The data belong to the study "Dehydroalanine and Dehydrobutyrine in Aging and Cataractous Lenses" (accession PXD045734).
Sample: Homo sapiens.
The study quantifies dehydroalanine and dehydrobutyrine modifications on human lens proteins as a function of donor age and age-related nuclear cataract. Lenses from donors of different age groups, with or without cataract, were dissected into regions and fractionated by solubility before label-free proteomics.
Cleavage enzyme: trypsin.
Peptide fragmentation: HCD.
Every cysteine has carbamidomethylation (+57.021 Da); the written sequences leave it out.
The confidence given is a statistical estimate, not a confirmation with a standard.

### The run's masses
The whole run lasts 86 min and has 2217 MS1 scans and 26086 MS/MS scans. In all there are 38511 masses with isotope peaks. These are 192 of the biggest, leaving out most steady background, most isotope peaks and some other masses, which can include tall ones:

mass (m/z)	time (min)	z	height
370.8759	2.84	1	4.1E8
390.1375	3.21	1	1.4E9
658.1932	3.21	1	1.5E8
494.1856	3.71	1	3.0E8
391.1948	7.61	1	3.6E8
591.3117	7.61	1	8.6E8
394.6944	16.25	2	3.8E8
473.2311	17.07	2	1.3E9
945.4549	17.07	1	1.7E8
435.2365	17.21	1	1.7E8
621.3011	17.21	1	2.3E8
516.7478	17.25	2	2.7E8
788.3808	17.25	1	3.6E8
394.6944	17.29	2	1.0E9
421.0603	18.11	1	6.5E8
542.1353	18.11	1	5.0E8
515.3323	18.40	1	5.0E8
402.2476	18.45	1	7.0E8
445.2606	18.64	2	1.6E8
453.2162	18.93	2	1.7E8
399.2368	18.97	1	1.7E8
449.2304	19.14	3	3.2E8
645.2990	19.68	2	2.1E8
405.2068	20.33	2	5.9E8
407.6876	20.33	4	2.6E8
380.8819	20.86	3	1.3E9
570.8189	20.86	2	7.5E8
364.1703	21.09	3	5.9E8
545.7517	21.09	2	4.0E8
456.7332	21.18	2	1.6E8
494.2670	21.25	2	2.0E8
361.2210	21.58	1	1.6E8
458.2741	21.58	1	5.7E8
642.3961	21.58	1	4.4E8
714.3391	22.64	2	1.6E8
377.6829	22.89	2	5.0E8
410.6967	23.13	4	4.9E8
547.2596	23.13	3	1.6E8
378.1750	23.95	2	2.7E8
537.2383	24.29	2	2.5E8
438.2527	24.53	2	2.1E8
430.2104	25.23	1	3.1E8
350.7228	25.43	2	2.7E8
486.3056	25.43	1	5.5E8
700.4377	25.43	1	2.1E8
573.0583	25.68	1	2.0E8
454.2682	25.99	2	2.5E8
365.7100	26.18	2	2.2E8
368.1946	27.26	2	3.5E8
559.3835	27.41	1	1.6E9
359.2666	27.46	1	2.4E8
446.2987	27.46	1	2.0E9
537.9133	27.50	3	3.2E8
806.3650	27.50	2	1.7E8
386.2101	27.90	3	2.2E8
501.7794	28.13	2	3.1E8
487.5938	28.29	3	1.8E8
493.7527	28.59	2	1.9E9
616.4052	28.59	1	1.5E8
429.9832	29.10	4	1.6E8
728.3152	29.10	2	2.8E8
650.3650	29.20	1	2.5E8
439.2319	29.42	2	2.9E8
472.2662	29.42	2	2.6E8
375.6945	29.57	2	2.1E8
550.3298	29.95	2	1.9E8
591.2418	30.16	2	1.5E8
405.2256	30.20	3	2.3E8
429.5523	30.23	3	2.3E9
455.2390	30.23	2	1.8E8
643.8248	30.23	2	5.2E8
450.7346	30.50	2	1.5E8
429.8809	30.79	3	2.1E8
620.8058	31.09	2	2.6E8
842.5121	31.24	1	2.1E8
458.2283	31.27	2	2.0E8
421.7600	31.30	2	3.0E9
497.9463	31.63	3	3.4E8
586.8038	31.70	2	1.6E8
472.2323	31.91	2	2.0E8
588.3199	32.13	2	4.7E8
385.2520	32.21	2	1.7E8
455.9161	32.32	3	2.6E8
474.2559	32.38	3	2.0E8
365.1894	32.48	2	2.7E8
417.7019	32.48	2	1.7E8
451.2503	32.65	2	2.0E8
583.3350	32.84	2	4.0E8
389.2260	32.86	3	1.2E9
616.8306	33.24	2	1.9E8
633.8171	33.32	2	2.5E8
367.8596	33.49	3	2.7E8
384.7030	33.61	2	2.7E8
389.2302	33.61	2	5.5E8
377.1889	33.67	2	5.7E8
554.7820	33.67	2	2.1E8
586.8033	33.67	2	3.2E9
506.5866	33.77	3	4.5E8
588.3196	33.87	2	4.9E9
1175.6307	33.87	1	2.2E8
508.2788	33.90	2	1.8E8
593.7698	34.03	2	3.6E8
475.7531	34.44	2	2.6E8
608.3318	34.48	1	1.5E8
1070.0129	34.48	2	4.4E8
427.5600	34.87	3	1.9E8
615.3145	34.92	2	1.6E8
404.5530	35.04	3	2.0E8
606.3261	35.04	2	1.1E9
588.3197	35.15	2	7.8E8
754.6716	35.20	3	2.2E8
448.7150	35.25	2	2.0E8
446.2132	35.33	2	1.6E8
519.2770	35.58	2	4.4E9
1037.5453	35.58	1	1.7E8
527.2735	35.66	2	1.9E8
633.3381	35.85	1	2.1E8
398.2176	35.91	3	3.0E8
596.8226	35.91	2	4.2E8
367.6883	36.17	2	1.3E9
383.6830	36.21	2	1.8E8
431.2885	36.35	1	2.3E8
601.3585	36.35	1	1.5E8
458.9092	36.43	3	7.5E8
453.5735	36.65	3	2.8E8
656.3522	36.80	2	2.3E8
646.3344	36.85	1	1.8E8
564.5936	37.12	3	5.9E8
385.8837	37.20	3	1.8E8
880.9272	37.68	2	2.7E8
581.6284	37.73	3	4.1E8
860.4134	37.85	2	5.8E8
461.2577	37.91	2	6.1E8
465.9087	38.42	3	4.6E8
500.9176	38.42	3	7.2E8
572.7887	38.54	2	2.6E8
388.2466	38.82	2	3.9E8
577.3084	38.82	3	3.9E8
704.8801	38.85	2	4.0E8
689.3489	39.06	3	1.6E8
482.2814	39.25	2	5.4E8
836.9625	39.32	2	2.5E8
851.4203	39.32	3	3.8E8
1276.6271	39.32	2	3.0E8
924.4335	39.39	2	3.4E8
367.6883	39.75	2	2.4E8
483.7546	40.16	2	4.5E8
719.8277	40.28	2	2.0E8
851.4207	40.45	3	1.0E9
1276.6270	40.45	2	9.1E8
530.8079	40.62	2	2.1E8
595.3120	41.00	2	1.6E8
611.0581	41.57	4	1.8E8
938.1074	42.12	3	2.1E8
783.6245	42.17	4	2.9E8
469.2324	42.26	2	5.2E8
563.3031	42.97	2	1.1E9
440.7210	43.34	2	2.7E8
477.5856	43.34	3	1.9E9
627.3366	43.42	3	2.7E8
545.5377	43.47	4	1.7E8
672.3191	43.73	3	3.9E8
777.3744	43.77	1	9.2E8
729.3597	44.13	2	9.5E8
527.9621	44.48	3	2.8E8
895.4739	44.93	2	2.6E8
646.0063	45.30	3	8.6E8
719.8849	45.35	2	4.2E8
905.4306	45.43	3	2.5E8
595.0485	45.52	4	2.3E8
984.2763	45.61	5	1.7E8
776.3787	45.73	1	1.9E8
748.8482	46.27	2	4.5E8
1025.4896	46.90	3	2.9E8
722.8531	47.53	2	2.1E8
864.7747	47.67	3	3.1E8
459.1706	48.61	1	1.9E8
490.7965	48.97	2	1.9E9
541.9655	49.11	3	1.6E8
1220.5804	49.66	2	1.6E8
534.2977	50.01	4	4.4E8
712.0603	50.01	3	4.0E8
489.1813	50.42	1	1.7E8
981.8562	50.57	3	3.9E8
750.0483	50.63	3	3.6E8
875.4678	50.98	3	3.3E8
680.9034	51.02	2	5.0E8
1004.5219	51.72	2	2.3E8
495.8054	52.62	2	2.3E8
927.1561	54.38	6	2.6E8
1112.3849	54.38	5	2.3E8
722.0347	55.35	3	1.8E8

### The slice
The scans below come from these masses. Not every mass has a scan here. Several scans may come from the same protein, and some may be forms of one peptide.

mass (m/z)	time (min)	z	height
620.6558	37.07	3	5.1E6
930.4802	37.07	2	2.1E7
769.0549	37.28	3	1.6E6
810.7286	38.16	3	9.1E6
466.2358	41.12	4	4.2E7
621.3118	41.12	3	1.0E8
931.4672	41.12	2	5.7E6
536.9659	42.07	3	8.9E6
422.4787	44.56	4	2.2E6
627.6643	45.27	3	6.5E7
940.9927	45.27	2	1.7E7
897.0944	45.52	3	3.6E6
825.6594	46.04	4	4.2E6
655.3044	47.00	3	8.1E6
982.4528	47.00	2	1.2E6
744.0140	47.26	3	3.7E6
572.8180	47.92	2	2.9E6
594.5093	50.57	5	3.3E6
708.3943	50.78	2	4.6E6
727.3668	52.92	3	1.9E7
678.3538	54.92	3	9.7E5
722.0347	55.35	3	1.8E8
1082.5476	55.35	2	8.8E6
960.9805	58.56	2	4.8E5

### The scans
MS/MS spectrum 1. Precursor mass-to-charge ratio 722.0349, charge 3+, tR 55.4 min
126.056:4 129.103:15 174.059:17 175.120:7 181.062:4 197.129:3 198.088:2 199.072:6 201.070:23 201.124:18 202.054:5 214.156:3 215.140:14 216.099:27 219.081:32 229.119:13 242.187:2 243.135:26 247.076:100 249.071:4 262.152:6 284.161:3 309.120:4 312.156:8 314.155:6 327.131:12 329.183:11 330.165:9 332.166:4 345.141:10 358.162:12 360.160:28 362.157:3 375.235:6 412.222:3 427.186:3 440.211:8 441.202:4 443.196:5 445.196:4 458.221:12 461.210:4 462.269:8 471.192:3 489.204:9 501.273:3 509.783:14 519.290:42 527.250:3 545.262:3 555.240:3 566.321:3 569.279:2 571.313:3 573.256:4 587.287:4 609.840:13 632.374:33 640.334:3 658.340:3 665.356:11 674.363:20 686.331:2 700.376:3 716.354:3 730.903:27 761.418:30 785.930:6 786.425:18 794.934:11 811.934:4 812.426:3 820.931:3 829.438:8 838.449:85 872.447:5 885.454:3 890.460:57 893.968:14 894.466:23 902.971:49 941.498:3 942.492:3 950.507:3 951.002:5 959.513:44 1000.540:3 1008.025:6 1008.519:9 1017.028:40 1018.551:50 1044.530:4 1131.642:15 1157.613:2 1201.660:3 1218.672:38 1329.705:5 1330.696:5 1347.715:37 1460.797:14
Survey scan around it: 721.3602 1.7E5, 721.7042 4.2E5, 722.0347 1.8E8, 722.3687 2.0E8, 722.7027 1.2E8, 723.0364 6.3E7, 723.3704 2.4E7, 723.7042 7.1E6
Assignments: 175.120 -> y1 | 198.088 -> int(SQ-H2O) | 201.124 -> int(SL) | 215.140 -> int(LE-CO) | 216.099 -> int(SQ) | 219.081 -> a2 | 229.119 -> int(DL) | 242.187 -> int(LK) | 243.135 -> int(LE) | 247.076 -> b2 | 262.152 -> y2 | 312.156 -> int(LES-H2O) | 327.131 -> int(ESQ-H2O) | 329.183 -> int(SQI) | 330.165 -> int(LES) | 332.166 -> a3 | 345.141 -> int(ESQ) | 358.162 -> int(DLE) | 360.160 -> b3 | 375.235 -> y3 | 445.196 -> int(DLES) | 461.210 -> a4 | 462.269 -> y4 | 471.192 -> b4-H2O | 489.204 -> b4 | 509.783 -> y9++ | 519.290 -> y5 | 566.321 -> y10++ | 609.840 -> y11++ | 632.374 -> y6 | 665.356 -> y12-H2O++ | 674.363 -> y12++ | 716.354 -> parent-NH3+++ | 730.903 -> y13++ | 761.418 -> y7 | 785.930 -> y14-H2O++ | 786.425 -> y14-NH3++ | 794.934 -> y14++ | 829.438 -> y15-H2O++ | 838.449 -> y15++ | 872.447 -> y8-H2O | 890.460 -> y8 | 893.968 -> y16-H2O++ | 894.466 -> y16-NH3++ | 902.971 -> y16++ | 950.507 -> y17-H2O++ | 951.002 -> y17-NH3++ | 959.513 -> y17++ | 1000.540 -> y9-H2O | 1008.025 -> y18-H2O++ | 1008.519 -> y18-NH3++ | 1017.028 -> y18++ | 1018.551 -> y9 | 1131.642 -> y10 | 1218.672 -> y11 | 1329.705 -> y12-H2O | 1330.696 -> y12-NH3 | 1347.715 -> y12 | 1460.797 -> y13
Matches: {"MDLESQIESLKEELGSLSR": 0.99}

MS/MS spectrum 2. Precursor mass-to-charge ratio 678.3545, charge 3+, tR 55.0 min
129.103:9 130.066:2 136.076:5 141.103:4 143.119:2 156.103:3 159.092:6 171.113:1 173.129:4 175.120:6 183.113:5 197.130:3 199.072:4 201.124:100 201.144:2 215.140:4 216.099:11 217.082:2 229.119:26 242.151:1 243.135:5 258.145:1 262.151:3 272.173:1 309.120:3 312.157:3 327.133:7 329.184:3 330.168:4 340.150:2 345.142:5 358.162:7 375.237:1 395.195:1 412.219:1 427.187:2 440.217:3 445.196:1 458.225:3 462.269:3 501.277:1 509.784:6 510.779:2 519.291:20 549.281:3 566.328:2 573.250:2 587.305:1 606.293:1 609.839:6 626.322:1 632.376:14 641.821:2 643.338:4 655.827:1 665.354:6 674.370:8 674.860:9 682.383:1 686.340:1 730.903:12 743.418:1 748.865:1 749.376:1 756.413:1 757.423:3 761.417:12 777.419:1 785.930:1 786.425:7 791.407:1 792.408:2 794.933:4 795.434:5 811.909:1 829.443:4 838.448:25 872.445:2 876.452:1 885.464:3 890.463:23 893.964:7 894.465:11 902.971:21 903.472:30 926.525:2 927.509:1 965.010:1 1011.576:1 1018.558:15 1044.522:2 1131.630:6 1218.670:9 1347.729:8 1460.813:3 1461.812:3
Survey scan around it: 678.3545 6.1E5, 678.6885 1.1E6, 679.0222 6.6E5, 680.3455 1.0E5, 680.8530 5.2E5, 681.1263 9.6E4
Relative to scan 1, this peptide measures about 131.04 Da lighter. Shared peaks include that scan's y11++, y12, y12++, y13, y13++, y14++, y15++ and y16++. Moved by the same mass: scan 1's b3 to 229.119 (b2 here), b4 to 358.162 (b3 here).
Assignments: 143.119 -> int(LG-CO) | 171.113 -> int(LG) | 175.120 -> y1 | 199.072 -> int(ES-H2O) | 201.124 -> a2 | 215.140 -> int(LE-CO) | 216.099 -> int(SQ) | 217.082 -> int(ES) | 229.119 -> b2 | 242.151 -> int(QI) | 243.135 -> int(LE) | 258.145 -> int(KE) | 262.151 -> y2 | 327.133 -> int(ESQ-H2O) | 329.184 -> int(SQI) | 330.168 -> a3 | 340.150 -> b3-H2O | 345.142 -> int(ESQ) | 358.162 -> b3 | 375.237 -> y3 | 427.187 -> b4-H2O | 445.196 -> b4 | 458.225 -> int(LESQ) | 462.269 -> y4 | 501.277 -> y5-H2O | 509.784 -> y9++ | 519.291 -> y5 | 566.328 -> y10++ | 573.250 -> b5 | 609.839 -> y11++ | 632.376 -> y6 | 665.354 -> y12-H2O++ | 674.370 -> y12++ | 686.340 -> b6 | 730.903 -> y13++ | 743.418 -> y7-H2O | 749.376 -> b13-NH3++ | 761.417 -> y7 | 785.930 -> y14-H2O++ | 786.425 -> y14-NH3++ | 794.933 -> y14++ | 795.434 -> y14++ iso1 | 829.443 -> y15-H2O++ | 838.448 -> y15++ | 872.445 -> y8-H2O | 890.463 -> y8 | 893.964 -> y16-H2O++ | 894.465 -> y16-NH3++ | 902.971 -> y16++ | 903.472 -> y16++ iso1 | 1018.558 -> y9 | 1131.630 -> y10 | 1218.670 -> y11 | 1347.729 -> y12 | 1460.813 -> y13 | 1461.812 -> y13 iso1
Matches: {"DLESQIESLKEELGSLSR": 0.99}

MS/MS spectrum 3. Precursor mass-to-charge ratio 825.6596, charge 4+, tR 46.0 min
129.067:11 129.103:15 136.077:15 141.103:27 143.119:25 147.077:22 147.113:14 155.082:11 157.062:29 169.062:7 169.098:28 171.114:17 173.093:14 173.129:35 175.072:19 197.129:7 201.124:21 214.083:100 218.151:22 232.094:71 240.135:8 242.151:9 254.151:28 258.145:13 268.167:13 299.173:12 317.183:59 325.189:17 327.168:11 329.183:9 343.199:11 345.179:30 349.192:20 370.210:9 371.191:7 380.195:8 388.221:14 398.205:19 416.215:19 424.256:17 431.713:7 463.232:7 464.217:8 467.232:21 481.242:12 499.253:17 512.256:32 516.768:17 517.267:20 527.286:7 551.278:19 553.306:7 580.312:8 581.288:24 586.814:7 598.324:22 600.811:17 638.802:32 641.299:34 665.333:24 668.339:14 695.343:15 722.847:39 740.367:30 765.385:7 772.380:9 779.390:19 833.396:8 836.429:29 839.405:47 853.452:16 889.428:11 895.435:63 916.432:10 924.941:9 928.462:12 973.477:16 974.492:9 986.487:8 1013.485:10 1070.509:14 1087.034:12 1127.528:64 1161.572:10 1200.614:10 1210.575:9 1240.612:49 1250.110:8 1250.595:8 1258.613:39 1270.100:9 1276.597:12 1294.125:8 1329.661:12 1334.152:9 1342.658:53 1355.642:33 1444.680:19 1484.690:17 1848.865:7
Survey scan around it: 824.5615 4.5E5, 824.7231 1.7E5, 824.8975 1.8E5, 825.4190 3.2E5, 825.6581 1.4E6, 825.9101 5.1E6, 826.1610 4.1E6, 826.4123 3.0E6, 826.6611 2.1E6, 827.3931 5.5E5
Assignments: 129.067 -> int(GA) | 129.103 -> y1-H2O | 136.077 -> imm Y | 141.103 -> int(PA-CO) | 143.119 -> int(GL-CO) | 147.077 -> a2 | 147.113 -> y1 | 155.082 -> int(PG) | 157.062 -> b2-H2O | 169.098 -> int(PA) | 171.114 -> int(GL) | 173.093 -> int(AT) | 175.072 -> b2 | 197.129 -> int(VP) | 201.124 -> y2-NH3 | 214.083 -> b3-H2O | 218.151 -> y2 | 232.094 -> b3 | 240.135 -> int(SGL-H2O) | 242.151 -> int(GLA) | 258.145 -> int(SGL) | 268.167 -> int(VPA) | 317.183 -> a4 | 327.168 -> b4-H2O | 329.183 -> int(SGLA) | 343.199 -> int(GLAT) | 345.179 -> b4 | 349.192 -> y3 | 388.221 -> a5 | 398.205 -> b5-H2O | 416.215 -> b5 | 499.253 -> b6-H2O | 512.256 -> y4 | 517.267 -> b6 | 598.324 -> b7-H2O | 641.299 -> y5 | 668.339 -> int(PGLERD) | 740.367 -> y6 | 836.429 -> y7-NH3 | 839.405 -> y23+++ | 853.452 -> y7 | 895.435 -> y25+++ | 916.432 -> y17-NH3++ | 924.941 -> y17++ | 928.462 -> y26+++ | 1013.485 -> y8 | 1070.509 -> y9 | 1127.528 -> y10 | 1240.612 -> y11 | 1258.613 -> y23++ | 1294.125 -> y24++ | 1342.658 -> y25++ | 1355.642 -> y12 | 1484.690 -> y13 | 1848.865 -> y17
Matches: {"SSGLATVPAPGLERDHGAVEDLGGCLVEYMAK": 0.99}

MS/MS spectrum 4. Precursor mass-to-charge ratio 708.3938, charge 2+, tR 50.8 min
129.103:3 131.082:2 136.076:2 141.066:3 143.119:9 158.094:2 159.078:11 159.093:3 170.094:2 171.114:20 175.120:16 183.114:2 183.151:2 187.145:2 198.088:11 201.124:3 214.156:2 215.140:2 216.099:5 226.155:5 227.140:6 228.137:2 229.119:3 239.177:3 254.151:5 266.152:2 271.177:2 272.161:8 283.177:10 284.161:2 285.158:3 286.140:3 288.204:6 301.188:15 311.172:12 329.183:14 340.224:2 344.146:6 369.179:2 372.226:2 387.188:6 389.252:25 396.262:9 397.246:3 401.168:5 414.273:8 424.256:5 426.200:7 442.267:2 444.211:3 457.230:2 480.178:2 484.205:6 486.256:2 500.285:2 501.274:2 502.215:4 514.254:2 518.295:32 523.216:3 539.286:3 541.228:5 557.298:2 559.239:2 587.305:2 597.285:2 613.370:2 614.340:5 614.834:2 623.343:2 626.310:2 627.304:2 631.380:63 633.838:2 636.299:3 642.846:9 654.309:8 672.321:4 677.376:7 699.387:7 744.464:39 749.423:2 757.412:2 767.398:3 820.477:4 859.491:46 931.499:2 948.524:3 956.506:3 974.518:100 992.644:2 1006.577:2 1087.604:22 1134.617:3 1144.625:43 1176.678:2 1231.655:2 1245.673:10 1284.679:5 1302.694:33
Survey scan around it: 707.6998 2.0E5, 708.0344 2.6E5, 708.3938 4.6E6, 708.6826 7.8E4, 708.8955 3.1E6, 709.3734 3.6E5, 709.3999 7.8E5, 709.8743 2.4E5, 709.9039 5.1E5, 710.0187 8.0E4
Assignments: 131.082 -> int(GT-CO) | 141.066 -> int(GT-H2O) | 143.119 -> a2 | 158.094 -> y1-NH3 | 159.078 -> int(GT) | 171.114 -> b2 | 175.120 -> y1 | 187.145 -> int(TI-CO) | 198.088 -> int(GTG-H2O) | 201.124 -> int(LD-CO) | 215.140 -> int(TI) | 216.099 -> int(GTG) | 229.119 -> int(LD) | 254.151 -> b3-H2O | 271.177 -> y2-NH3 | 272.161 -> b3 | 286.140 -> int(GLD) | 288.204 -> y2 | 301.188 -> a4 | 311.172 -> b4-H2O | 329.183 -> b4 | 344.146 -> int(LDD) | 372.226 -> y3-NH3 | 387.188 -> int(TGLD) | 389.252 -> y3 | 401.168 -> int(GLDD) | 414.273 -> a5 | 424.256 -> b5-H2O | 442.267 -> b5 | 457.230 -> int(LDDI) | 500.285 -> y4-H2O | 501.274 -> y4-NH3 | 518.295 -> y4 | 539.286 -> b6-H2O | 557.298 -> b6 | 613.370 -> y5-H2O | 623.343 -> y11++ | 631.380 -> y5 | 642.846 -> y12-H2O++ | 654.309 -> b7-H2O | 672.321 -> b7 | 699.387 -> parent-H2O++ | 744.464 -> y6 | 767.398 -> b8-H2O | 859.491 -> y7 | 956.506 -> y8-H2O | 974.518 -> y8 | 1087.604 -> y9 | 1144.625 -> y10 | 1245.673 -> y11 | 1284.679 -> y12-H2O | 1302.694 -> y12
Matches: {"IGTGLDDILETIR": 0.99}

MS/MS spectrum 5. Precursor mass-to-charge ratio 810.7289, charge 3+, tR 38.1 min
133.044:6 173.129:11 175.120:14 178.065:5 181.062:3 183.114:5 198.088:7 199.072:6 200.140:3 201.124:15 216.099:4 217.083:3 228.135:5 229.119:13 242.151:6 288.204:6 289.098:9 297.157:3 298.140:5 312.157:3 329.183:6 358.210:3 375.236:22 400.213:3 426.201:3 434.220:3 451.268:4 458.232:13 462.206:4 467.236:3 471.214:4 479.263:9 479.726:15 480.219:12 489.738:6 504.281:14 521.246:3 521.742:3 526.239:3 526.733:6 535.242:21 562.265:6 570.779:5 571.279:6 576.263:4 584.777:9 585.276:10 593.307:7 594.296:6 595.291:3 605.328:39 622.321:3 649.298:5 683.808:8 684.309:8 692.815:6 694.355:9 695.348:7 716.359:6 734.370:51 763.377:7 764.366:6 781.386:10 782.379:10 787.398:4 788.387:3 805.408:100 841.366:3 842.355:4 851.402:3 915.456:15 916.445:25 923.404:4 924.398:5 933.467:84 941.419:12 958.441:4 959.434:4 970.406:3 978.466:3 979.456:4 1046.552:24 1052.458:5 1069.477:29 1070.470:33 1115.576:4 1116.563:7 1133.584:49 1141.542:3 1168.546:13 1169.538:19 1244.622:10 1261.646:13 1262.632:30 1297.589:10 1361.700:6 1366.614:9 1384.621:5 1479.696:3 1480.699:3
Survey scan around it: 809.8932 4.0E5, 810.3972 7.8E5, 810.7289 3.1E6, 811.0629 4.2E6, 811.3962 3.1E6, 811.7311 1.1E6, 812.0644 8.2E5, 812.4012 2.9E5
Assignments: 133.044 -> imm C(cam) | 175.120 -> y1 | 198.088 -> int(NT-H2O) | 199.072 -> int(Q[Deamidated]S-H2O) | 200.140 -> int(QV-CO) | 201.124 -> a2 | 216.099 -> int(NT) | 217.083 -> int(Q[Deamidated]S) | 228.135 -> int(QV) | 229.119 -> b2 | 242.151 -> int(LQ) | 288.204 -> y2 | 289.098 -> int(CQ) | 297.157 -> b5++ | 329.183 -> int(SLQ) | 358.210 -> y3-NH3 | 375.236 -> y3 | 451.268 -> a4 | 458.232 -> y8-H2O++ | 462.206 -> b8-H2O++ | 467.236 -> y8++ | 471.214 -> b8++ | 479.263 -> b4 | 504.281 -> y4 | 526.239 -> b9-H2O++ | 526.733 -> b9-NH3++ | 535.242 -> b9++ | 576.263 -> b10-NH3++ | 584.777 -> b10++ | 585.276 -> b10++ iso1 | 593.307 -> b5 | 605.328 -> y5 | 649.298 -> b11++ | 683.808 -> b12-H2O++ | 684.309 -> b12-H2O++ iso1 | 692.815 -> b12++ | 694.355 -> b6 | 716.359 -> y6-H2O | 734.370 -> y6 | 763.377 -> b7-H2O | 764.366 -> b7-NH3 | 781.386 -> b7 | 787.398 -> y7-H2O | 788.387 -> y7-NH3 | 805.408 -> y7 | 915.456 -> y8-H2O | 916.445 -> y8-NH3 | 923.404 -> b8-H2O | 924.398 -> b8-NH3 | 933.467 -> y8 | 941.419 -> b8 | 1046.552 -> y9 | 1052.458 -> b9-NH3 | 1069.477 -> b9 | 1115.576 -> y10-H2O | 1116.563 -> y10-NH3 | 1133.584 -> y10 | 1168.546 -> b10 | 1244.622 -> y11-H2O | 1262.632 -> y11 | 1297.589 -> b11 | 1361.700 -> y12 | 1366.614 -> b12-H2O | 1384.621 -> b12 | 1479.696 -> b13-H2O | 1480.699 -> b13-H2O iso1
Matches: {"VELHNTSCQVQ[Deamidated]SLQAETESLR": 0.98}

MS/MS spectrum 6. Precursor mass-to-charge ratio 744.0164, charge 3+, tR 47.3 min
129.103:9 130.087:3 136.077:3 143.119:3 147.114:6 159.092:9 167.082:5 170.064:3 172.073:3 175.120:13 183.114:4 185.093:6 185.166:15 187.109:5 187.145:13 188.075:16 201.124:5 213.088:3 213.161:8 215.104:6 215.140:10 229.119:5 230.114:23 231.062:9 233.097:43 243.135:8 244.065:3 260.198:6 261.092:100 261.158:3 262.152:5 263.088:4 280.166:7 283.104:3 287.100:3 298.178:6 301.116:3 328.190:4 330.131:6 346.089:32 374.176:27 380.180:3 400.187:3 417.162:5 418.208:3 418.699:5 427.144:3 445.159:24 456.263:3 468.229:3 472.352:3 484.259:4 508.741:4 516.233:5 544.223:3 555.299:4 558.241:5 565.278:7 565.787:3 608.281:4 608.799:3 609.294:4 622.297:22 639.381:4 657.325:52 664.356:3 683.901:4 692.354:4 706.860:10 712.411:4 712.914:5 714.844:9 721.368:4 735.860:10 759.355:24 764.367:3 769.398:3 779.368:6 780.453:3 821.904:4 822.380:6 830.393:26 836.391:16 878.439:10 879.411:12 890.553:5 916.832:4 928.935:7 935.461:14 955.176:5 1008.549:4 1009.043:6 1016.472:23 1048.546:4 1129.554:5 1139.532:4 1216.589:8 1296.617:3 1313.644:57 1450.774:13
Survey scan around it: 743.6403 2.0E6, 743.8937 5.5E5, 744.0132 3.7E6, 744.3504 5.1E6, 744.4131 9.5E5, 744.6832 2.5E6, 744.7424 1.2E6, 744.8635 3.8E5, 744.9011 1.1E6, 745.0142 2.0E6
Assignments: 159.092 -> imm W | 167.082 -> int(PS-H2O) | 175.120 -> y1 | 183.114 -> int(SL-H2O) | 185.093 -> int(PS) | 185.166 -> int(IV-CO) | 187.109 -> int(VD-CO) | 201.124 -> int(SL) | 213.161 -> int(IV) | 215.104 -> int(VD) | 215.140 -> int(EI-CO) | 231.062 -> int(DD) | 233.097 -> a2 | 243.135 -> int(EI) | 261.092 -> b2 | 280.166 -> int(PSL-H2O) | 298.178 -> int(PSL) | 328.190 -> int(IVD) | 330.131 -> int(VDD) | 346.089 -> int(DDD) | 374.176 -> b3 | 380.180 -> y6++ | 418.208 -> y3 | 445.159 -> int(VDDD) | 484.259 -> int(PSLW) | 508.741 -> y8++ | 555.299 -> int(PSLWA) | 565.278 -> y4 | 608.799 -> y10++ | 622.297 -> y5 | 657.325 -> y11++ | 692.354 -> int(PSLWAH) | 706.860 -> y12++ | 759.355 -> y6 | 764.367 -> y13++ | 830.393 -> y7 | 928.935 -> y16++ | 1016.472 -> y8 | 1129.554 -> y9 | 1216.589 -> y10 | 1296.617 -> y11-NH3 | 1313.644 -> y11
Matches: {"MEIVDDDVPSLWAHGFQDR": 0.99}

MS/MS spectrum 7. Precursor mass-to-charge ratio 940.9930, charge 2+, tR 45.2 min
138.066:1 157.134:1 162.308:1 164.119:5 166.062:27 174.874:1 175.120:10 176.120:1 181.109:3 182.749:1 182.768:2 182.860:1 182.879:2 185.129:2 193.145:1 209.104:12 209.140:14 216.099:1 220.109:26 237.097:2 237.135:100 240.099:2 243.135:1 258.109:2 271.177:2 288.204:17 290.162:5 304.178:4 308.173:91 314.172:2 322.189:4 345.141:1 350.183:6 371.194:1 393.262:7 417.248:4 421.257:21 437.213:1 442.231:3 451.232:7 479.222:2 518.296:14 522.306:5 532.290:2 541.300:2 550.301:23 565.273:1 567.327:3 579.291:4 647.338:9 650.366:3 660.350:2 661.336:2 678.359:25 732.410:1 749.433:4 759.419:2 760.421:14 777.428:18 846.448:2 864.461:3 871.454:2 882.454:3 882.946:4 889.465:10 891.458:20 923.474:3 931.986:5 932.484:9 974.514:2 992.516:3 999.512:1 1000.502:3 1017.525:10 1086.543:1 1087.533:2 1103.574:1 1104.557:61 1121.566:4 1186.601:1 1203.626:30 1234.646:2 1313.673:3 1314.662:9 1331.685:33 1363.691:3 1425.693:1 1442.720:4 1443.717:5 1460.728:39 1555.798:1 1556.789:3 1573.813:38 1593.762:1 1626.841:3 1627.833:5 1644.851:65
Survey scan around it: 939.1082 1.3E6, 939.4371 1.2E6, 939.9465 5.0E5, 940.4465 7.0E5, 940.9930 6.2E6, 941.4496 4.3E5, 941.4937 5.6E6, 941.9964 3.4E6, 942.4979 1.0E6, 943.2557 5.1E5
Assignments: 157.134 -> int(AL-CO) | 175.120 -> y1 | 181.109 -> int(HA-CO) | 185.129 -> int(AL) | 209.104 -> int(HA) | 209.140 -> a2 | 216.099 -> int(SQ) | 237.135 -> b2 | 240.099 -> int(EQ-H2O) | 243.135 -> int(LE) | 258.109 -> int(EQ) | 271.177 -> y2-NH3 | 288.204 -> y2 | 290.162 -> b3-H2O | 308.173 -> b3 | 314.172 -> int(ALE) | 322.189 -> int(HAL) | 345.141 -> int(SQE) | 371.194 -> int(LEQ) | 393.262 -> a4 | 417.248 -> y3 | 421.257 -> b4 | 442.231 -> int(ALEQ) | 451.232 -> int(HALE) | 518.296 -> y4 | 522.306 -> a5 | 532.290 -> b5-H2O | 550.301 -> b5 | 647.338 -> y5 | 650.366 -> a6 | 660.350 -> b6-H2O | 661.336 -> b6-NH3 | 678.359 -> b6 | 749.433 -> a7 | 759.419 -> b7-H2O | 760.421 -> y6 | 777.428 -> b7 | 846.448 -> b8-H2O | 864.461 -> b8 | 871.454 -> y7-H2O | 882.454 -> y15-H2O++ | 882.946 -> y15-NH3++ | 889.465 -> y7 | 891.458 -> y15++ | 931.986 -> parent-H2O++ | 932.484 -> parent-NH3++ | 974.514 -> b9-H2O | 992.516 -> b9 | 999.512 -> y8-H2O | 1000.502 -> y8-NH3 | 1017.525 -> y8 | 1086.543 -> y9-H2O | 1087.533 -> y9-NH3 | 1104.557 -> y9 | 1121.566 -> b10 | 1186.601 -> y10-NH3 | 1203.626 -> y10 | 1234.646 -> b11 | 1313.673 -> y11-H2O | 1314.662 -> y11-NH3 | 1331.685 -> y11 | 1363.691 -> b12 | 1442.720 -> y12-H2O | 1443.717 -> y12-H2O iso1 | 1460.728 -> y12 | 1555.798 -> y13-H2O | 1556.789 -> y13-NH3 | 1573.813 -> y13 | 1626.841 -> y14-H2O | 1627.833 -> y14-NH3 | 1644.851 -> y14
Matches: {"VHALEQVSQELETQ[Deamidated]LR": 0.99}

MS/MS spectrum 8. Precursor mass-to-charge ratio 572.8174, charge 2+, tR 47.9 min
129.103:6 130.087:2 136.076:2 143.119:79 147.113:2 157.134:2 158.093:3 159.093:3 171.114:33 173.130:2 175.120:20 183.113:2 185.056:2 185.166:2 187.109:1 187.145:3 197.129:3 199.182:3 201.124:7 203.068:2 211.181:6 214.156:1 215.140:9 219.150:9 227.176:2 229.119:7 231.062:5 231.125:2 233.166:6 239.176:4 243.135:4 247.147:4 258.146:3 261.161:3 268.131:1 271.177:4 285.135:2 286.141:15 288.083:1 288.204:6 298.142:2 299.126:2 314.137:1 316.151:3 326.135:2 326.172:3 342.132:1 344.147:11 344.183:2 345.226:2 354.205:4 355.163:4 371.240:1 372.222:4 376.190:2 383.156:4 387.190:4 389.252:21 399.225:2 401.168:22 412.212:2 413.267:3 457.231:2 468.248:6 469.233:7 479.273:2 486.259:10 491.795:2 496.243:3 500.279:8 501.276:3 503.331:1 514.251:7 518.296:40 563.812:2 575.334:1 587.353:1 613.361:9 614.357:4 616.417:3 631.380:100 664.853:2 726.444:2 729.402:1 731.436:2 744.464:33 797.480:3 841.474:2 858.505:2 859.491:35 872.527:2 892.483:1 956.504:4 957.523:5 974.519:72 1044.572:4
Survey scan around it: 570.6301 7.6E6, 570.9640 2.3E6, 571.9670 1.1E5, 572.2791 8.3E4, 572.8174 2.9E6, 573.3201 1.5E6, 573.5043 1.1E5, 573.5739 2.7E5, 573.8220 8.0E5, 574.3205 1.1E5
Against scan 4, this peptide measures about 271.15 Da lighter. Recurring here: scan 4's y1, y2, y3, y4, y5, y6, y7 and y8. Moved by the same mass: scan 4's b5 to 171.114 (b2 here), b6 to 286.141 (b3 here), b7 to 401.168 (b4 here).
Assignments: 143.119 -> a2 | 158.093 -> y1-NH3 | 171.114 -> b2 | 175.120 -> y1 | 187.145 -> int(TI-CO) | 197.129 -> int(TI-H2O) | 199.182 -> int(IL-CO) | 201.124 -> int(LD-CO) | 203.068 -> int(DD-CO) | 215.140 -> int(TI) | 227.176 -> int(IL) | 229.119 -> int(LD) | 231.062 -> int(DD) | 243.135 -> int(LE) | 258.146 -> a3 | 268.131 -> b3-H2O | 271.177 -> y2-NH3 | 286.141 -> b3 | 288.204 -> y2 | 326.172 -> int(LET-H2O) | 344.147 -> int(LDD) | 344.183 -> int(LET) | 371.240 -> y3-H2O | 372.222 -> y3-NH3 | 383.156 -> b4-H2O | 389.252 -> y3 | 401.168 -> b4 | 457.231 -> int(LDDI) | 486.259 -> a5 | 496.243 -> b5-H2O | 500.279 -> y4-H2O | 514.251 -> b5 | 518.296 -> y4 | 563.812 -> parent-H2O++ | 614.357 -> y5-NH3 | 631.380 -> y5 | 744.464 -> y6 | 841.474 -> y7-H2O | 859.491 -> y7 | 956.504 -> y8-H2O | 974.519 -> y8
Matches: {"GLDDILETIR": 0.99}

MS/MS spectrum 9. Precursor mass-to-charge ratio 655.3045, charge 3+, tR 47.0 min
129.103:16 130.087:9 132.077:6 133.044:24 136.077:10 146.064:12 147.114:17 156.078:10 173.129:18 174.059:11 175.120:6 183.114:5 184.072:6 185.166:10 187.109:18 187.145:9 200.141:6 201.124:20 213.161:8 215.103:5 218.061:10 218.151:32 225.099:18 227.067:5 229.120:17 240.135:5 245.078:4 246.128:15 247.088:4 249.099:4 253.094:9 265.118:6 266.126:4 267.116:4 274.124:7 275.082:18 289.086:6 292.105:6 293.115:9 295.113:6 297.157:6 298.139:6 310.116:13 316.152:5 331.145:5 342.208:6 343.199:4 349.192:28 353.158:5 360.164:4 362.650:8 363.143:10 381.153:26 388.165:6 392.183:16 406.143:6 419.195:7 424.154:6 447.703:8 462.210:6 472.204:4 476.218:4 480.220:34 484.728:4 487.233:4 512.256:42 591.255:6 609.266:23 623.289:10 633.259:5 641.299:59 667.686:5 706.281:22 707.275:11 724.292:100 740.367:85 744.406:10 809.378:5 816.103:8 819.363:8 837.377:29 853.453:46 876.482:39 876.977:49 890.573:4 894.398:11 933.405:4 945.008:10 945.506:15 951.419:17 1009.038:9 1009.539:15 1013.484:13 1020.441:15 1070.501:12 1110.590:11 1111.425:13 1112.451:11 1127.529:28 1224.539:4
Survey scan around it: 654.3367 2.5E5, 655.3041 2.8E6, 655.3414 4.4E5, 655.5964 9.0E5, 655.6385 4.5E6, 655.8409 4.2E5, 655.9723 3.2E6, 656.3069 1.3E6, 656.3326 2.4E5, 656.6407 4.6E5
Compared with scan 3, the neutral mass is about 1335.72 Da lighter. Recurring here: that scan's y3, y4, y5, y6, y7, y8, y9 and y10.
Assignments: 129.103 -> y1-H2O | 130.087 -> y1-NH3 | 133.044 -> imm C(cam) | 136.077 -> imm Y | 147.114 -> y1 | 185.166 -> int(LV-CO) | 200.141 -> y2-H2O | 201.124 -> y2-NH3 | 213.161 -> int(LV) | 218.061 -> int(GC) | 218.151 -> y2 | 225.099 -> a2 | 227.067 -> int(ED-H2O) | 229.120 -> int(VE) | 245.078 -> int(ED) | 246.128 -> int(CL-CO) | 253.094 -> b2 | 265.118 -> int(EY-CO) | 266.126 -> int(HGA) | 267.116 -> int(YM-CO) | 274.124 -> int(CL) | 275.082 -> int(GGC) | 292.105 -> b3-H2O | 293.115 -> int(EY) | 295.113 -> int(YM) | 310.116 -> b3 | 331.145 -> int(GCL) | 349.192 -> y3 | 353.158 -> a4 | 362.650 -> b7++ | 363.143 -> b4-H2O | 381.153 -> b4 | 388.165 -> int(LGGC) | 392.183 -> int(VEY) | 406.143 -> int(EYM-H2O) | 419.195 -> b8++ | 424.154 -> int(EYM) | 447.703 -> b9++ | 462.210 -> b5-H2O | 476.218 -> b10++ | 480.220 -> b5 | 512.256 -> y4 | 591.255 -> b6-H2O | 609.266 -> b6 | 623.289 -> y5-H2O | 641.299 -> y5 | 706.281 -> b7-H2O | 724.292 -> b7 | 740.367 -> y6 | 809.378 -> a8 | 819.363 -> b8-H2O | 837.377 -> b8 | 853.453 -> y7 | 894.398 -> b9 | 933.405 -> b10-H2O | 951.419 -> b10 | 1013.484 -> y8 | 1070.501 -> y9 | 1127.529 -> y10 | 1224.539 -> b12
Matches: {"DHGAVEDLGGCLVEYMAK": 0.98}

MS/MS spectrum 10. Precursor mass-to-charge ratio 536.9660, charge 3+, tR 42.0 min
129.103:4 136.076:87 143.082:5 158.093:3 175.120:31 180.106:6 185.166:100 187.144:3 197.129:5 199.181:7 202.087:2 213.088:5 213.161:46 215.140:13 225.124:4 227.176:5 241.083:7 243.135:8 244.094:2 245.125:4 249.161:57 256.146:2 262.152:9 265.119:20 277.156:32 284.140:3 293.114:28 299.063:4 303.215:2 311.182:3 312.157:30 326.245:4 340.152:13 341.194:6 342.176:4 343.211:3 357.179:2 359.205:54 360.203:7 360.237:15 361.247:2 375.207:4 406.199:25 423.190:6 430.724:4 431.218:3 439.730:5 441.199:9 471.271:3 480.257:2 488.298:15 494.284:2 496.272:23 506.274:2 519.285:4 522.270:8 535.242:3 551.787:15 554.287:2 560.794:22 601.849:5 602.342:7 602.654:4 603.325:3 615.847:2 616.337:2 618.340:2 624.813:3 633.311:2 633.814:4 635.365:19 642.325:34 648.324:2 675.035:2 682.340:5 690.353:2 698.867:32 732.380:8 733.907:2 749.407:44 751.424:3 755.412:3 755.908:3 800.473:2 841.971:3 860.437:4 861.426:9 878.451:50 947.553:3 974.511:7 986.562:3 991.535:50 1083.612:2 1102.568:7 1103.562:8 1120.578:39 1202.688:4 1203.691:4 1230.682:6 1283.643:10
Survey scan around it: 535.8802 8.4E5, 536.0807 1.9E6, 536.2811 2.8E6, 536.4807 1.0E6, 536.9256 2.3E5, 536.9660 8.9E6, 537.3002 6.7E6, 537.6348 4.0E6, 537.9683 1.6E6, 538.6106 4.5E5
Assignments: 136.076 -> imm Y | 158.093 -> y1-NH3 | 175.120 -> y1 | 185.166 -> a2 | 199.181 -> int(IL-CO) | 213.161 -> b2 | 215.140 -> int(EL-CO) | 225.124 -> int(EL-H2O) | 227.176 -> int(IL) | 243.135 -> int(EL) | 244.094 -> int(EN) | 249.161 -> int(LY-CO) | 265.119 -> int(YE-CO) | 277.156 -> int(LY) | 293.114 -> int(YE) | 303.215 -> y2 | 326.245 -> b3 | 343.211 -> y3-NH3 | 357.179 -> int(LEN) | 360.237 -> y3 | 375.207 -> y6++ | 406.199 -> int(LYE) | 430.724 -> y7-H2O++ | 431.218 -> y7-NH3++ | 439.730 -> y7++ | 471.271 -> y4-NH3 | 488.298 -> y4 | 496.272 -> y8++ | 519.285 -> int(ILYE) | 535.242 -> int(YELE) | 551.787 -> y9-H2O++ | 560.794 -> y9++ | 633.814 -> y10-NH3++ | 635.365 -> y5 | 642.325 -> y10++ | 690.353 -> y11-NH3++ | 698.867 -> y11++ | 732.380 -> y6-NH3 | 749.407 -> y6 | 755.412 -> y12++ | 755.908 -> y12++ iso1 | 860.437 -> y7-H2O | 861.426 -> y7-NH3 | 878.451 -> y7 | 991.535 -> y8 | 1102.568 -> y9-H2O | 1103.562 -> y9-H2O iso1 | 1120.578 -> y9 | 1283.643 -> y10
Matches: {"VILYELENFQGKR": 0.99}

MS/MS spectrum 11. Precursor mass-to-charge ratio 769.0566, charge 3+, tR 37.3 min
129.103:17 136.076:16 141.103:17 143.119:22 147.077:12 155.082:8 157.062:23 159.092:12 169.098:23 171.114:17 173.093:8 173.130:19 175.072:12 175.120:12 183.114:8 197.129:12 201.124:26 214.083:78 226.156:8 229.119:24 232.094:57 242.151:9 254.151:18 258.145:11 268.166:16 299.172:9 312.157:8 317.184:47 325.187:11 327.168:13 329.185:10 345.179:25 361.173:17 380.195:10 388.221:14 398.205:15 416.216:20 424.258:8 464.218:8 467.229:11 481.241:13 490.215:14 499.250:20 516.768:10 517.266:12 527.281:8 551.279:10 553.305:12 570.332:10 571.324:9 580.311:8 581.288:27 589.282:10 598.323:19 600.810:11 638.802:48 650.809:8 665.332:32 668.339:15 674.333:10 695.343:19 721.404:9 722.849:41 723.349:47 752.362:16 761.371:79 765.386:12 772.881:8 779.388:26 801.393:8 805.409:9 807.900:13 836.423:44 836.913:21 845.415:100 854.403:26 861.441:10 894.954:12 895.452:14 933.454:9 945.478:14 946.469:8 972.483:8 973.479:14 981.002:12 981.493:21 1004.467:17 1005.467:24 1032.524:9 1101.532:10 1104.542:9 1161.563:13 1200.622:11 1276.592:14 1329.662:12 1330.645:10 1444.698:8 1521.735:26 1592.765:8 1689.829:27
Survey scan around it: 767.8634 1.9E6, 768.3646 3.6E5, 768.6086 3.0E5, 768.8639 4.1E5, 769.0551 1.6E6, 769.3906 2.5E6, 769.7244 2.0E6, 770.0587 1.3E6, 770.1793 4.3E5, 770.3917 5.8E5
Compared with scan 3, the neutral mass is about 994.46 Da lighter. The peaks in common include that scan's b2, b3, b4, b5 and b6. Shifted by that mass, divided by the ion's charge: scan 3's y12 to 361.173 (y4 here), y17 to 854.403 (y9 here), y23++ to 761.371 (y15++ here), y25++ to 845.415 (y17++ here).
Assignments: 141.103 -> int(PA-CO) | 143.119 -> int(GL-CO) | 147.077 -> a2 | 155.082 -> int(PG) | 157.062 -> b2-H2O | 169.098 -> int(PA) | 171.114 -> int(GL) | 173.093 -> int(AT) | 173.130 -> int(TV-CO) | 175.072 -> b2 | 183.114 -> int(TV-H2O) | 197.129 -> int(VP) | 201.124 -> int(TV) | 214.083 -> b3-H2O | 229.119 -> int(VE) | 232.094 -> b3 | 242.151 -> int(GLA) | 258.145 -> int(SGL) | 268.166 -> int(VPA) | 317.184 -> a4 | 327.168 -> b4-H2O | 329.185 -> int(SGLA) | 345.179 -> b4 | 361.173 -> y4 | 388.221 -> a5 | 398.205 -> b5-H2O | 416.216 -> b5 | 490.215 -> y5 | 499.250 -> b6-H2O | 517.266 -> b6 | 589.282 -> y6 | 598.323 -> b7-H2O | 668.339 -> int(PGLERD) | 752.362 -> y15-H2O++ | 761.371 -> y15++ | 836.423 -> y17-H2O++ | 836.913 -> y17-NH3++ | 845.415 -> y17++ | 854.403 -> y9 | 894.954 -> y18++ | 895.452 -> y18++ iso1 | 945.478 -> y19++ | 972.483 -> y20-NH3++ | 981.002 -> y20++ | 1521.735 -> y15 | 1592.765 -> y16 | 1689.829 -> y17
Matches: {"SSGLATVPAPGLERDHGAVEDLGG": 0.99}

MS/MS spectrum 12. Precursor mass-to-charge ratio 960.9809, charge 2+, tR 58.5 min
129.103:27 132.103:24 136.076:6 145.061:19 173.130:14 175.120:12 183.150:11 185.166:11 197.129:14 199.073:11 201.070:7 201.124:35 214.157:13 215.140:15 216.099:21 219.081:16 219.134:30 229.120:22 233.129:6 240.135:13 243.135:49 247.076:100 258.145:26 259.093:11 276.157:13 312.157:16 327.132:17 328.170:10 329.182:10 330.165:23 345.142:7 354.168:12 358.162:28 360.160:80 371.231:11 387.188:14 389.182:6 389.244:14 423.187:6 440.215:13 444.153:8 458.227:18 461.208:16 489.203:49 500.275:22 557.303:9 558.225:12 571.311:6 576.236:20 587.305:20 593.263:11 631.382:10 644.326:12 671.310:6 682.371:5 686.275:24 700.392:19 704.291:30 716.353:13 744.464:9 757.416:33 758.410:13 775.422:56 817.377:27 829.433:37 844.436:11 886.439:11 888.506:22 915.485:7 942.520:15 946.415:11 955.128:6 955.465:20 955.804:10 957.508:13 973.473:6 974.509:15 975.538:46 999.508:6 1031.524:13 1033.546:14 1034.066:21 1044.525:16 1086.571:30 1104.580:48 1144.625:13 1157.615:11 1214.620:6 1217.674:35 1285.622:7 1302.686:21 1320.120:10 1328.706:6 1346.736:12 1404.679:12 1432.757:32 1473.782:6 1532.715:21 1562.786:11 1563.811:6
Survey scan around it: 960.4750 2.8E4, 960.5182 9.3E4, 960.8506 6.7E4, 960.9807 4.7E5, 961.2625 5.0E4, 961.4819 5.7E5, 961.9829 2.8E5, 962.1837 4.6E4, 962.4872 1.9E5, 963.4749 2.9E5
Compared with scan 1, the neutral mass is about 243.14 Da lighter. Shared peaks include scan 1's b2, b3 and b4. Shifted by that mass: scan 1's y3 to 132.103 (y1 here), y4 to 219.134 (y2 here), y5 to 276.157 (y3 here), y6 to 389.244 (y4 here), y9 to 775.422 (y7 here).
Assignments: 132.103 -> y1 | 145.061 -> int(GS) | 201.124 -> y2-H2O | 215.140 -> int(LE-CO) | 216.099 -> int(SQ) | 219.081 -> a2 | 219.134 -> y2 | 229.120 -> int(DL) | 243.135 -> int(LE) | 247.076 -> b2 | 258.145 -> y3-H2O | 259.093 -> int(EE) | 276.157 -> y3 | 312.157 -> int(LES-H2O) | 327.132 -> int(ESQ-H2O) | 329.182 -> int(SQI) | 330.165 -> int(LES) | 345.142 -> int(ESQ) | 358.162 -> int(DLE) | 360.160 -> b3 | 371.231 -> y4-H2O | 387.188 -> int(KEE) | 389.244 -> y4 | 458.227 -> int(LESQ) | 461.208 -> a4 | 489.203 -> b4 | 500.275 -> y5-H2O | 558.225 -> b5-H2O | 576.236 -> b5 | 704.291 -> b6 | 757.416 -> y7-H2O | 775.422 -> y7 | 817.377 -> b7 | 829.433 -> y15-NH3++ | 888.506 -> y8 | 946.415 -> b8 | 975.538 -> y9 | 1086.571 -> y10-H2O | 1104.580 -> y10 | 1217.674 -> y11 | 1328.706 -> y12-NH3 | 1432.757 -> y13 | 1532.715 -> b13
Matches: {"MDLESQIESLKEELGSL": 0.99}

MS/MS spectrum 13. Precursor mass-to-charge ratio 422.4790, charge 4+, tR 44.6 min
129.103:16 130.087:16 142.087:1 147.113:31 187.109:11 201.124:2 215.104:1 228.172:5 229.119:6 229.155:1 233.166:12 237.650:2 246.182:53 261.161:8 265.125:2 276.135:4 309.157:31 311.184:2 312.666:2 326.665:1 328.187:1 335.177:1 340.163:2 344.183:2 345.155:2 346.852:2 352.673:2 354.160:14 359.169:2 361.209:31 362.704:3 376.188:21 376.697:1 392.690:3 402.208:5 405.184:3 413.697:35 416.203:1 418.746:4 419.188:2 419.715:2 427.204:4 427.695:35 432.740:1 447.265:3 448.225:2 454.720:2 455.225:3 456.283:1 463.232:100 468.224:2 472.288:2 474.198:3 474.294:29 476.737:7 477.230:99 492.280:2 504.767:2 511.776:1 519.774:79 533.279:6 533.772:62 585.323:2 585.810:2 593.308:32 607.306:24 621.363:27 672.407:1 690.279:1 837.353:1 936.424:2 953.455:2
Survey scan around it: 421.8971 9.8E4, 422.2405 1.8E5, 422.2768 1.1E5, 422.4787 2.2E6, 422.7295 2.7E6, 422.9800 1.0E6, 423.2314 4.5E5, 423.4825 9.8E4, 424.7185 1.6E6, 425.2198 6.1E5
Assignments: no ion series assigned
Matches: unidentified

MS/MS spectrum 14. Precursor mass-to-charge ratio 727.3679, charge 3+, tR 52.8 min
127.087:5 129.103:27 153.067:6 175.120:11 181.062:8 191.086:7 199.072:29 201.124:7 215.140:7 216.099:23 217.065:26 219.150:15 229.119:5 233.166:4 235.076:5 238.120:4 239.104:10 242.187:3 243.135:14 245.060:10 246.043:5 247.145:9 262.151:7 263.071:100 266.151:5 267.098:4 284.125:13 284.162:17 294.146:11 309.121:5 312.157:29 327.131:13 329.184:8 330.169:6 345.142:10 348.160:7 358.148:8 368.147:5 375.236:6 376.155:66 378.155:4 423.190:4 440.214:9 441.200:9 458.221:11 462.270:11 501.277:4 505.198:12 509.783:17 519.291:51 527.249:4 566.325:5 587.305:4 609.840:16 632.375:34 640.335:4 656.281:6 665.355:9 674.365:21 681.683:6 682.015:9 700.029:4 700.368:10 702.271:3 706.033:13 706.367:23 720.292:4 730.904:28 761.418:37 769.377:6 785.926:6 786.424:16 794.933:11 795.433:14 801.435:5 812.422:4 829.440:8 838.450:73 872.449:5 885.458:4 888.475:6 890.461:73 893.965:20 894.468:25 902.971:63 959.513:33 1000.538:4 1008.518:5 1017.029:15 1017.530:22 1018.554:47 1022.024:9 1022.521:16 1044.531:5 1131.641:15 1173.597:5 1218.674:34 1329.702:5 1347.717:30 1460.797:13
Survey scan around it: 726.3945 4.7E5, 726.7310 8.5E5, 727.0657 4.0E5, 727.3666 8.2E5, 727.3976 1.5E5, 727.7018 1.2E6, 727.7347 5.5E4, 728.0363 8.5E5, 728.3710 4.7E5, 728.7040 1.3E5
Against scan 1, the neutral mass is about 16.00 Da heavier. The peaks in common include scan 1's y12++, y13, y13++, y14++, y15++, y16++, y17++ and y18++. Moved by the same mass: that scan's b2 to 263.071, b3 to 376.155, b4 to 505.198.
Assignments: 175.120 -> y1 | 199.072 -> b2-CH4SO | 201.124 -> int(SL) | 215.140 -> int(LE-CO) | 216.099 -> int(SQ) | 229.119 -> int(DL) | 235.076 -> a2 | 242.187 -> int(LK) | 243.135 -> int(LE) | 245.060 -> b2-H2O | 262.151 -> y2 | 263.071 -> b2 | 312.157 -> b3-CH4SO | 327.131 -> int(ESQ-H2O) | 329.184 -> int(SQI) | 330.169 -> int(LES) | 345.142 -> int(ESQ) | 348.160 -> a3 | 358.148 -> b3-H2O | 375.236 -> y3 | 376.155 -> b3 | 441.200 -> b4-CH4SO | 462.270 -> y4 | 501.277 -> y5-H2O | 505.198 -> b4 | 509.783 -> y9++ | 519.291 -> y5 | 566.325 -> y10++ | 609.840 -> y11++ | 632.375 -> y6 | 665.355 -> y12-H2O++ | 674.365 -> y12++ | 706.033 -> parent-CH4SO+++ | 706.367 -> parent-CH4SO+++ iso1 | 720.292 -> b6 | 730.904 -> y13++ | 761.418 -> y7 | 769.377 -> b7-CH4SO | 785.926 -> y14-H2O++ | 786.424 -> y14-NH3++ | 794.933 -> y14++ | 795.433 -> y14++ iso1 | 829.440 -> y15-H2O++ | 838.450 -> y15++ | 872.449 -> y8-H2O | 890.461 -> y8 | 893.965 -> y16-H2O++ | 894.468 -> y16-H2O++ iso1 | 902.971 -> y16++ | 959.513 -> y17++ | 1000.538 -> y9-H2O | 1008.518 -> y18-NH3++ | 1017.029 -> y18++ | 1017.530 -> y18++ iso1 | 1018.554 -> y9 | 1131.641 -> y10 | 1218.674 -> y11 | 1329.702 -> y12-H2O | 1347.717 -> y12 | 1460.797 -> y13
Matches: {"M[Oxidation]DLESQIESLKEELGSLSR": 0.99}

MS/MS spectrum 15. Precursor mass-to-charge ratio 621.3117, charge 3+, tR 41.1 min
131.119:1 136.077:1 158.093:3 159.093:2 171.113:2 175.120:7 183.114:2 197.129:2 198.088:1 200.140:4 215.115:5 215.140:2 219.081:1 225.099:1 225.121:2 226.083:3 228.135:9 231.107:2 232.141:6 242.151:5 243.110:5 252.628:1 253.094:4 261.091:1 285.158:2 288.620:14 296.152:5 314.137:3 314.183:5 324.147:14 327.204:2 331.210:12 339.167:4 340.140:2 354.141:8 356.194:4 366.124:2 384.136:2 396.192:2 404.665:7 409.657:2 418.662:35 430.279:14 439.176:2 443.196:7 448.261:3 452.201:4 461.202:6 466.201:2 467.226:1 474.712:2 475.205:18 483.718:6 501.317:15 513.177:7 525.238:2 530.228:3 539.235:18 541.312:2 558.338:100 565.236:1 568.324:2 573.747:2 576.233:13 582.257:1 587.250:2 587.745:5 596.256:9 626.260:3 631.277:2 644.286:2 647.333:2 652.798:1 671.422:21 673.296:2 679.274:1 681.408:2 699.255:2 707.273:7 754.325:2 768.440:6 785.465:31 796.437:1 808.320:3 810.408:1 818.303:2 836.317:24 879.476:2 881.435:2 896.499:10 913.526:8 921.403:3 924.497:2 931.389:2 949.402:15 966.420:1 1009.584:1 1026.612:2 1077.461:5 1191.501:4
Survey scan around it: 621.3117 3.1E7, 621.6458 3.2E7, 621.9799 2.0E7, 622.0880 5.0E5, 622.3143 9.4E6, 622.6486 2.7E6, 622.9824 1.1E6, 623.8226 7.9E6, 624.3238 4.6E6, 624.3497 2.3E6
Assignments: 158.093 -> y1-NH3 | 159.093 -> imm W | 171.113 -> int(LG) | 175.120 -> y1 | 200.140 -> int(NL-CO) | 215.115 -> y2-NH3 | 225.099 -> int(HD-CO) | 228.135 -> int(NL) | 231.107 -> b3++ | 232.141 -> y2 | 242.151 -> int(LQ) | 243.110 -> int(QN) | 253.094 -> int(HD) | 261.091 -> int(ME) | 285.158 -> int(NLG) | 288.620 -> b4++ | 296.152 -> a2 | 314.183 -> y3-NH3 | 324.147 -> b2 | 327.204 -> int(GAVV) | 331.210 -> y3 | 354.141 -> b5++ | 356.194 -> int(LQN) | 384.136 -> int(HDM) | 409.657 -> b6-H2O++ | 418.662 -> b6++ | 430.279 -> y4 | 439.176 -> int(WHD) | 443.196 -> b3-H2O | 461.202 -> b3 | 466.201 -> b7-H2O++ | 475.205 -> b7++ | 501.317 -> y5 | 513.177 -> int(HDME) | 530.228 -> b8-H2O++ | 539.235 -> b8++ | 541.312 -> y6-NH3 | 558.338 -> y6 | 576.233 -> b4 | 587.250 -> b9-H2O++ | 587.745 -> b9-NH3++ | 596.256 -> b9++ | 644.286 -> b10-NH3++ | 652.798 -> b10++ | 671.422 -> y7 | 707.273 -> b5 | 768.440 -> y8-NH3 | 785.465 -> y8 | 808.320 -> a6 | 818.303 -> b6-H2O | 836.317 -> b6 | 896.499 -> y9-NH3 | 913.526 -> y9 | 921.403 -> a7 | 931.389 -> b7-H2O | 949.402 -> b7 | 1009.584 -> y10-NH3 | 1026.612 -> y10 | 1077.461 -> b8 | 1191.501 -> b9
Matches: {"HWHDMELQNLGAVVGR": 0.99}

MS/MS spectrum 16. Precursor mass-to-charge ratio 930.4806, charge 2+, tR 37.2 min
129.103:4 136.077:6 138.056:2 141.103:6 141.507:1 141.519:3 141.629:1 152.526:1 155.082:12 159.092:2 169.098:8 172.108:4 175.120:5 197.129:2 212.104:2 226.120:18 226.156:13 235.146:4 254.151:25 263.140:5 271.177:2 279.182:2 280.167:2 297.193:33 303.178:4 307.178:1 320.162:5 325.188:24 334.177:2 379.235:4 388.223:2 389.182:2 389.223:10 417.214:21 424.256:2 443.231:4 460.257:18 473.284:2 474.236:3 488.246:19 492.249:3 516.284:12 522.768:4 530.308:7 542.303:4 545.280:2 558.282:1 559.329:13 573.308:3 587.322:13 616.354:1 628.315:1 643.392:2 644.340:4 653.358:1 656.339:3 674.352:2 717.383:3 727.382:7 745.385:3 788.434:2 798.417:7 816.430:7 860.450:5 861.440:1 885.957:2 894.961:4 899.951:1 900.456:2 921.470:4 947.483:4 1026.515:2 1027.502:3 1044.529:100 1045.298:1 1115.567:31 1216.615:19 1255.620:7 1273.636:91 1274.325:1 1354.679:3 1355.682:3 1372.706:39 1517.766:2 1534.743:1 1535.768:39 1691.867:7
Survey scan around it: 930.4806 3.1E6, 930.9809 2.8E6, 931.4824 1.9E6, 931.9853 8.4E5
Assignments: 136.077 -> imm Y | 141.103 -> a2 | 155.082 -> int(PG) | 169.098 -> b2 | 175.120 -> y1 | 226.120 -> b3 | 235.146 -> int(VY-CO) | 254.151 -> int(PGV) | 263.140 -> int(VY) | 297.193 -> a4 | 303.178 -> y3 | 307.178 -> b4-H2O | 320.162 -> int(GVY) | 325.188 -> b4 | 417.214 -> int(PGVY) | 460.257 -> a5 | 473.284 -> y5 | 474.236 -> y10++ | 488.246 -> b5 | 516.284 -> int(PGVYV) | 522.768 -> y11++ | 530.308 -> y6 | 558.282 -> y12++ | 559.329 -> a6 | 573.308 -> int(PGVYVG) | 587.322 -> b6 | 628.315 -> y14-H2O++ | 643.392 -> y7 | 644.340 -> b7 | 727.382 -> b8-H2O | 745.385 -> b8 | 788.434 -> a9 | 798.417 -> b9-H2O | 816.430 -> b9 | 860.450 -> y9 | 885.957 -> y19-H2O++ | 894.961 -> y19++ | 921.470 -> parent-H2O++ | 947.483 -> y10 | 1026.515 -> y11-H2O | 1027.502 -> y11-NH3 | 1044.529 -> y11 | 1115.567 -> y12 | 1216.615 -> y13 | 1255.620 -> y14-H2O | 1273.636 -> y14 | 1355.682 -> y15-NH3 | 1372.706 -> y15 | 1517.766 -> y16-H2O | 1535.768 -> y16 | 1691.867 -> y18
Matches: {"APGVYVGTAPSGCIGGLGAR": 0.99}

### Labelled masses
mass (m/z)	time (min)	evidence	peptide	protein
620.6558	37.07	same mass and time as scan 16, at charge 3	APGVYVGTAPSGCIGGLGAR	BFSP2
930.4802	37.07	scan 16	APGVYVGTAPSGCIGGLGAR	BFSP2
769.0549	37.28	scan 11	SSGLATVPAPGLERDHGAVEDLGG	BFSP2
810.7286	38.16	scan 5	VELHNTSCQVQ[Deamidated]SLQAETESLR	BFSP2
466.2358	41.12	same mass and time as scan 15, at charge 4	HWHDMELQNLGAVVGR	BFSP2
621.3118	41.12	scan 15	HWHDMELQNLGAVVGR	BFSP2
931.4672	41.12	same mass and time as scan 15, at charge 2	HWHDMELQNLGAVVGR	BFSP2
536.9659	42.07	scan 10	VILYELENFQGKR	CRYBB3
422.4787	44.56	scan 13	unlabelled	-
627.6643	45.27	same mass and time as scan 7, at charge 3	VHALEQVSQELETQ[Deamidated]LR	BFSP2
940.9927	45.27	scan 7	VHALEQVSQELETQ[Deamidated]LR	BFSP2
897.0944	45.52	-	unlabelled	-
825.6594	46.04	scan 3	SSGLATVPAPGLERDHGAVEDLGGCLVEYMAK	BFSP2
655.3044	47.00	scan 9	DHGAVEDLGGCLVEYMAK	BFSP2
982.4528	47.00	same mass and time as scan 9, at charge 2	DHGAVEDLGGCLVEYMAK	BFSP2
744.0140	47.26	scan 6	MEIVDDDVPSLWAHGFQDR	CRYBB3
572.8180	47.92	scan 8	GLDDILETIR	BFSP2
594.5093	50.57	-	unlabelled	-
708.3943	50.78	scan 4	IGTGLDDILETIR	BFSP2
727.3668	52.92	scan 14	M[Oxidation]DLESQIESLKEELGSLSR	BFSP2
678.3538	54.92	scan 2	DLESQIESLKEELGSLSR	BFSP2
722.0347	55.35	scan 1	MDLESQIESLKEELGSLSR	BFSP2
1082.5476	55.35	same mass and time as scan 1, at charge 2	MDLESQIESLKEELGSLSR	BFSP2
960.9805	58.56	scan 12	MDLESQIESLKEELGSL	BFSP2

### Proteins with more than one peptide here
- Scans 1, 2, 3, 4, 5, 7, 8, 9, 11, 12, 14, 15 and 16: 12 peptides of Phakinin (BFSP2, Q13515). These scans cover residues 53-72, 90-137, 221-239, 264-276, 319-339 and 354-369 of its 415 residues.
- Scans 6 and 10: 2 peptides of Beta-crystallin B3 (CRYBB3, P26998). These scans cover residues 26-38 and 129-147 of its 211 residues.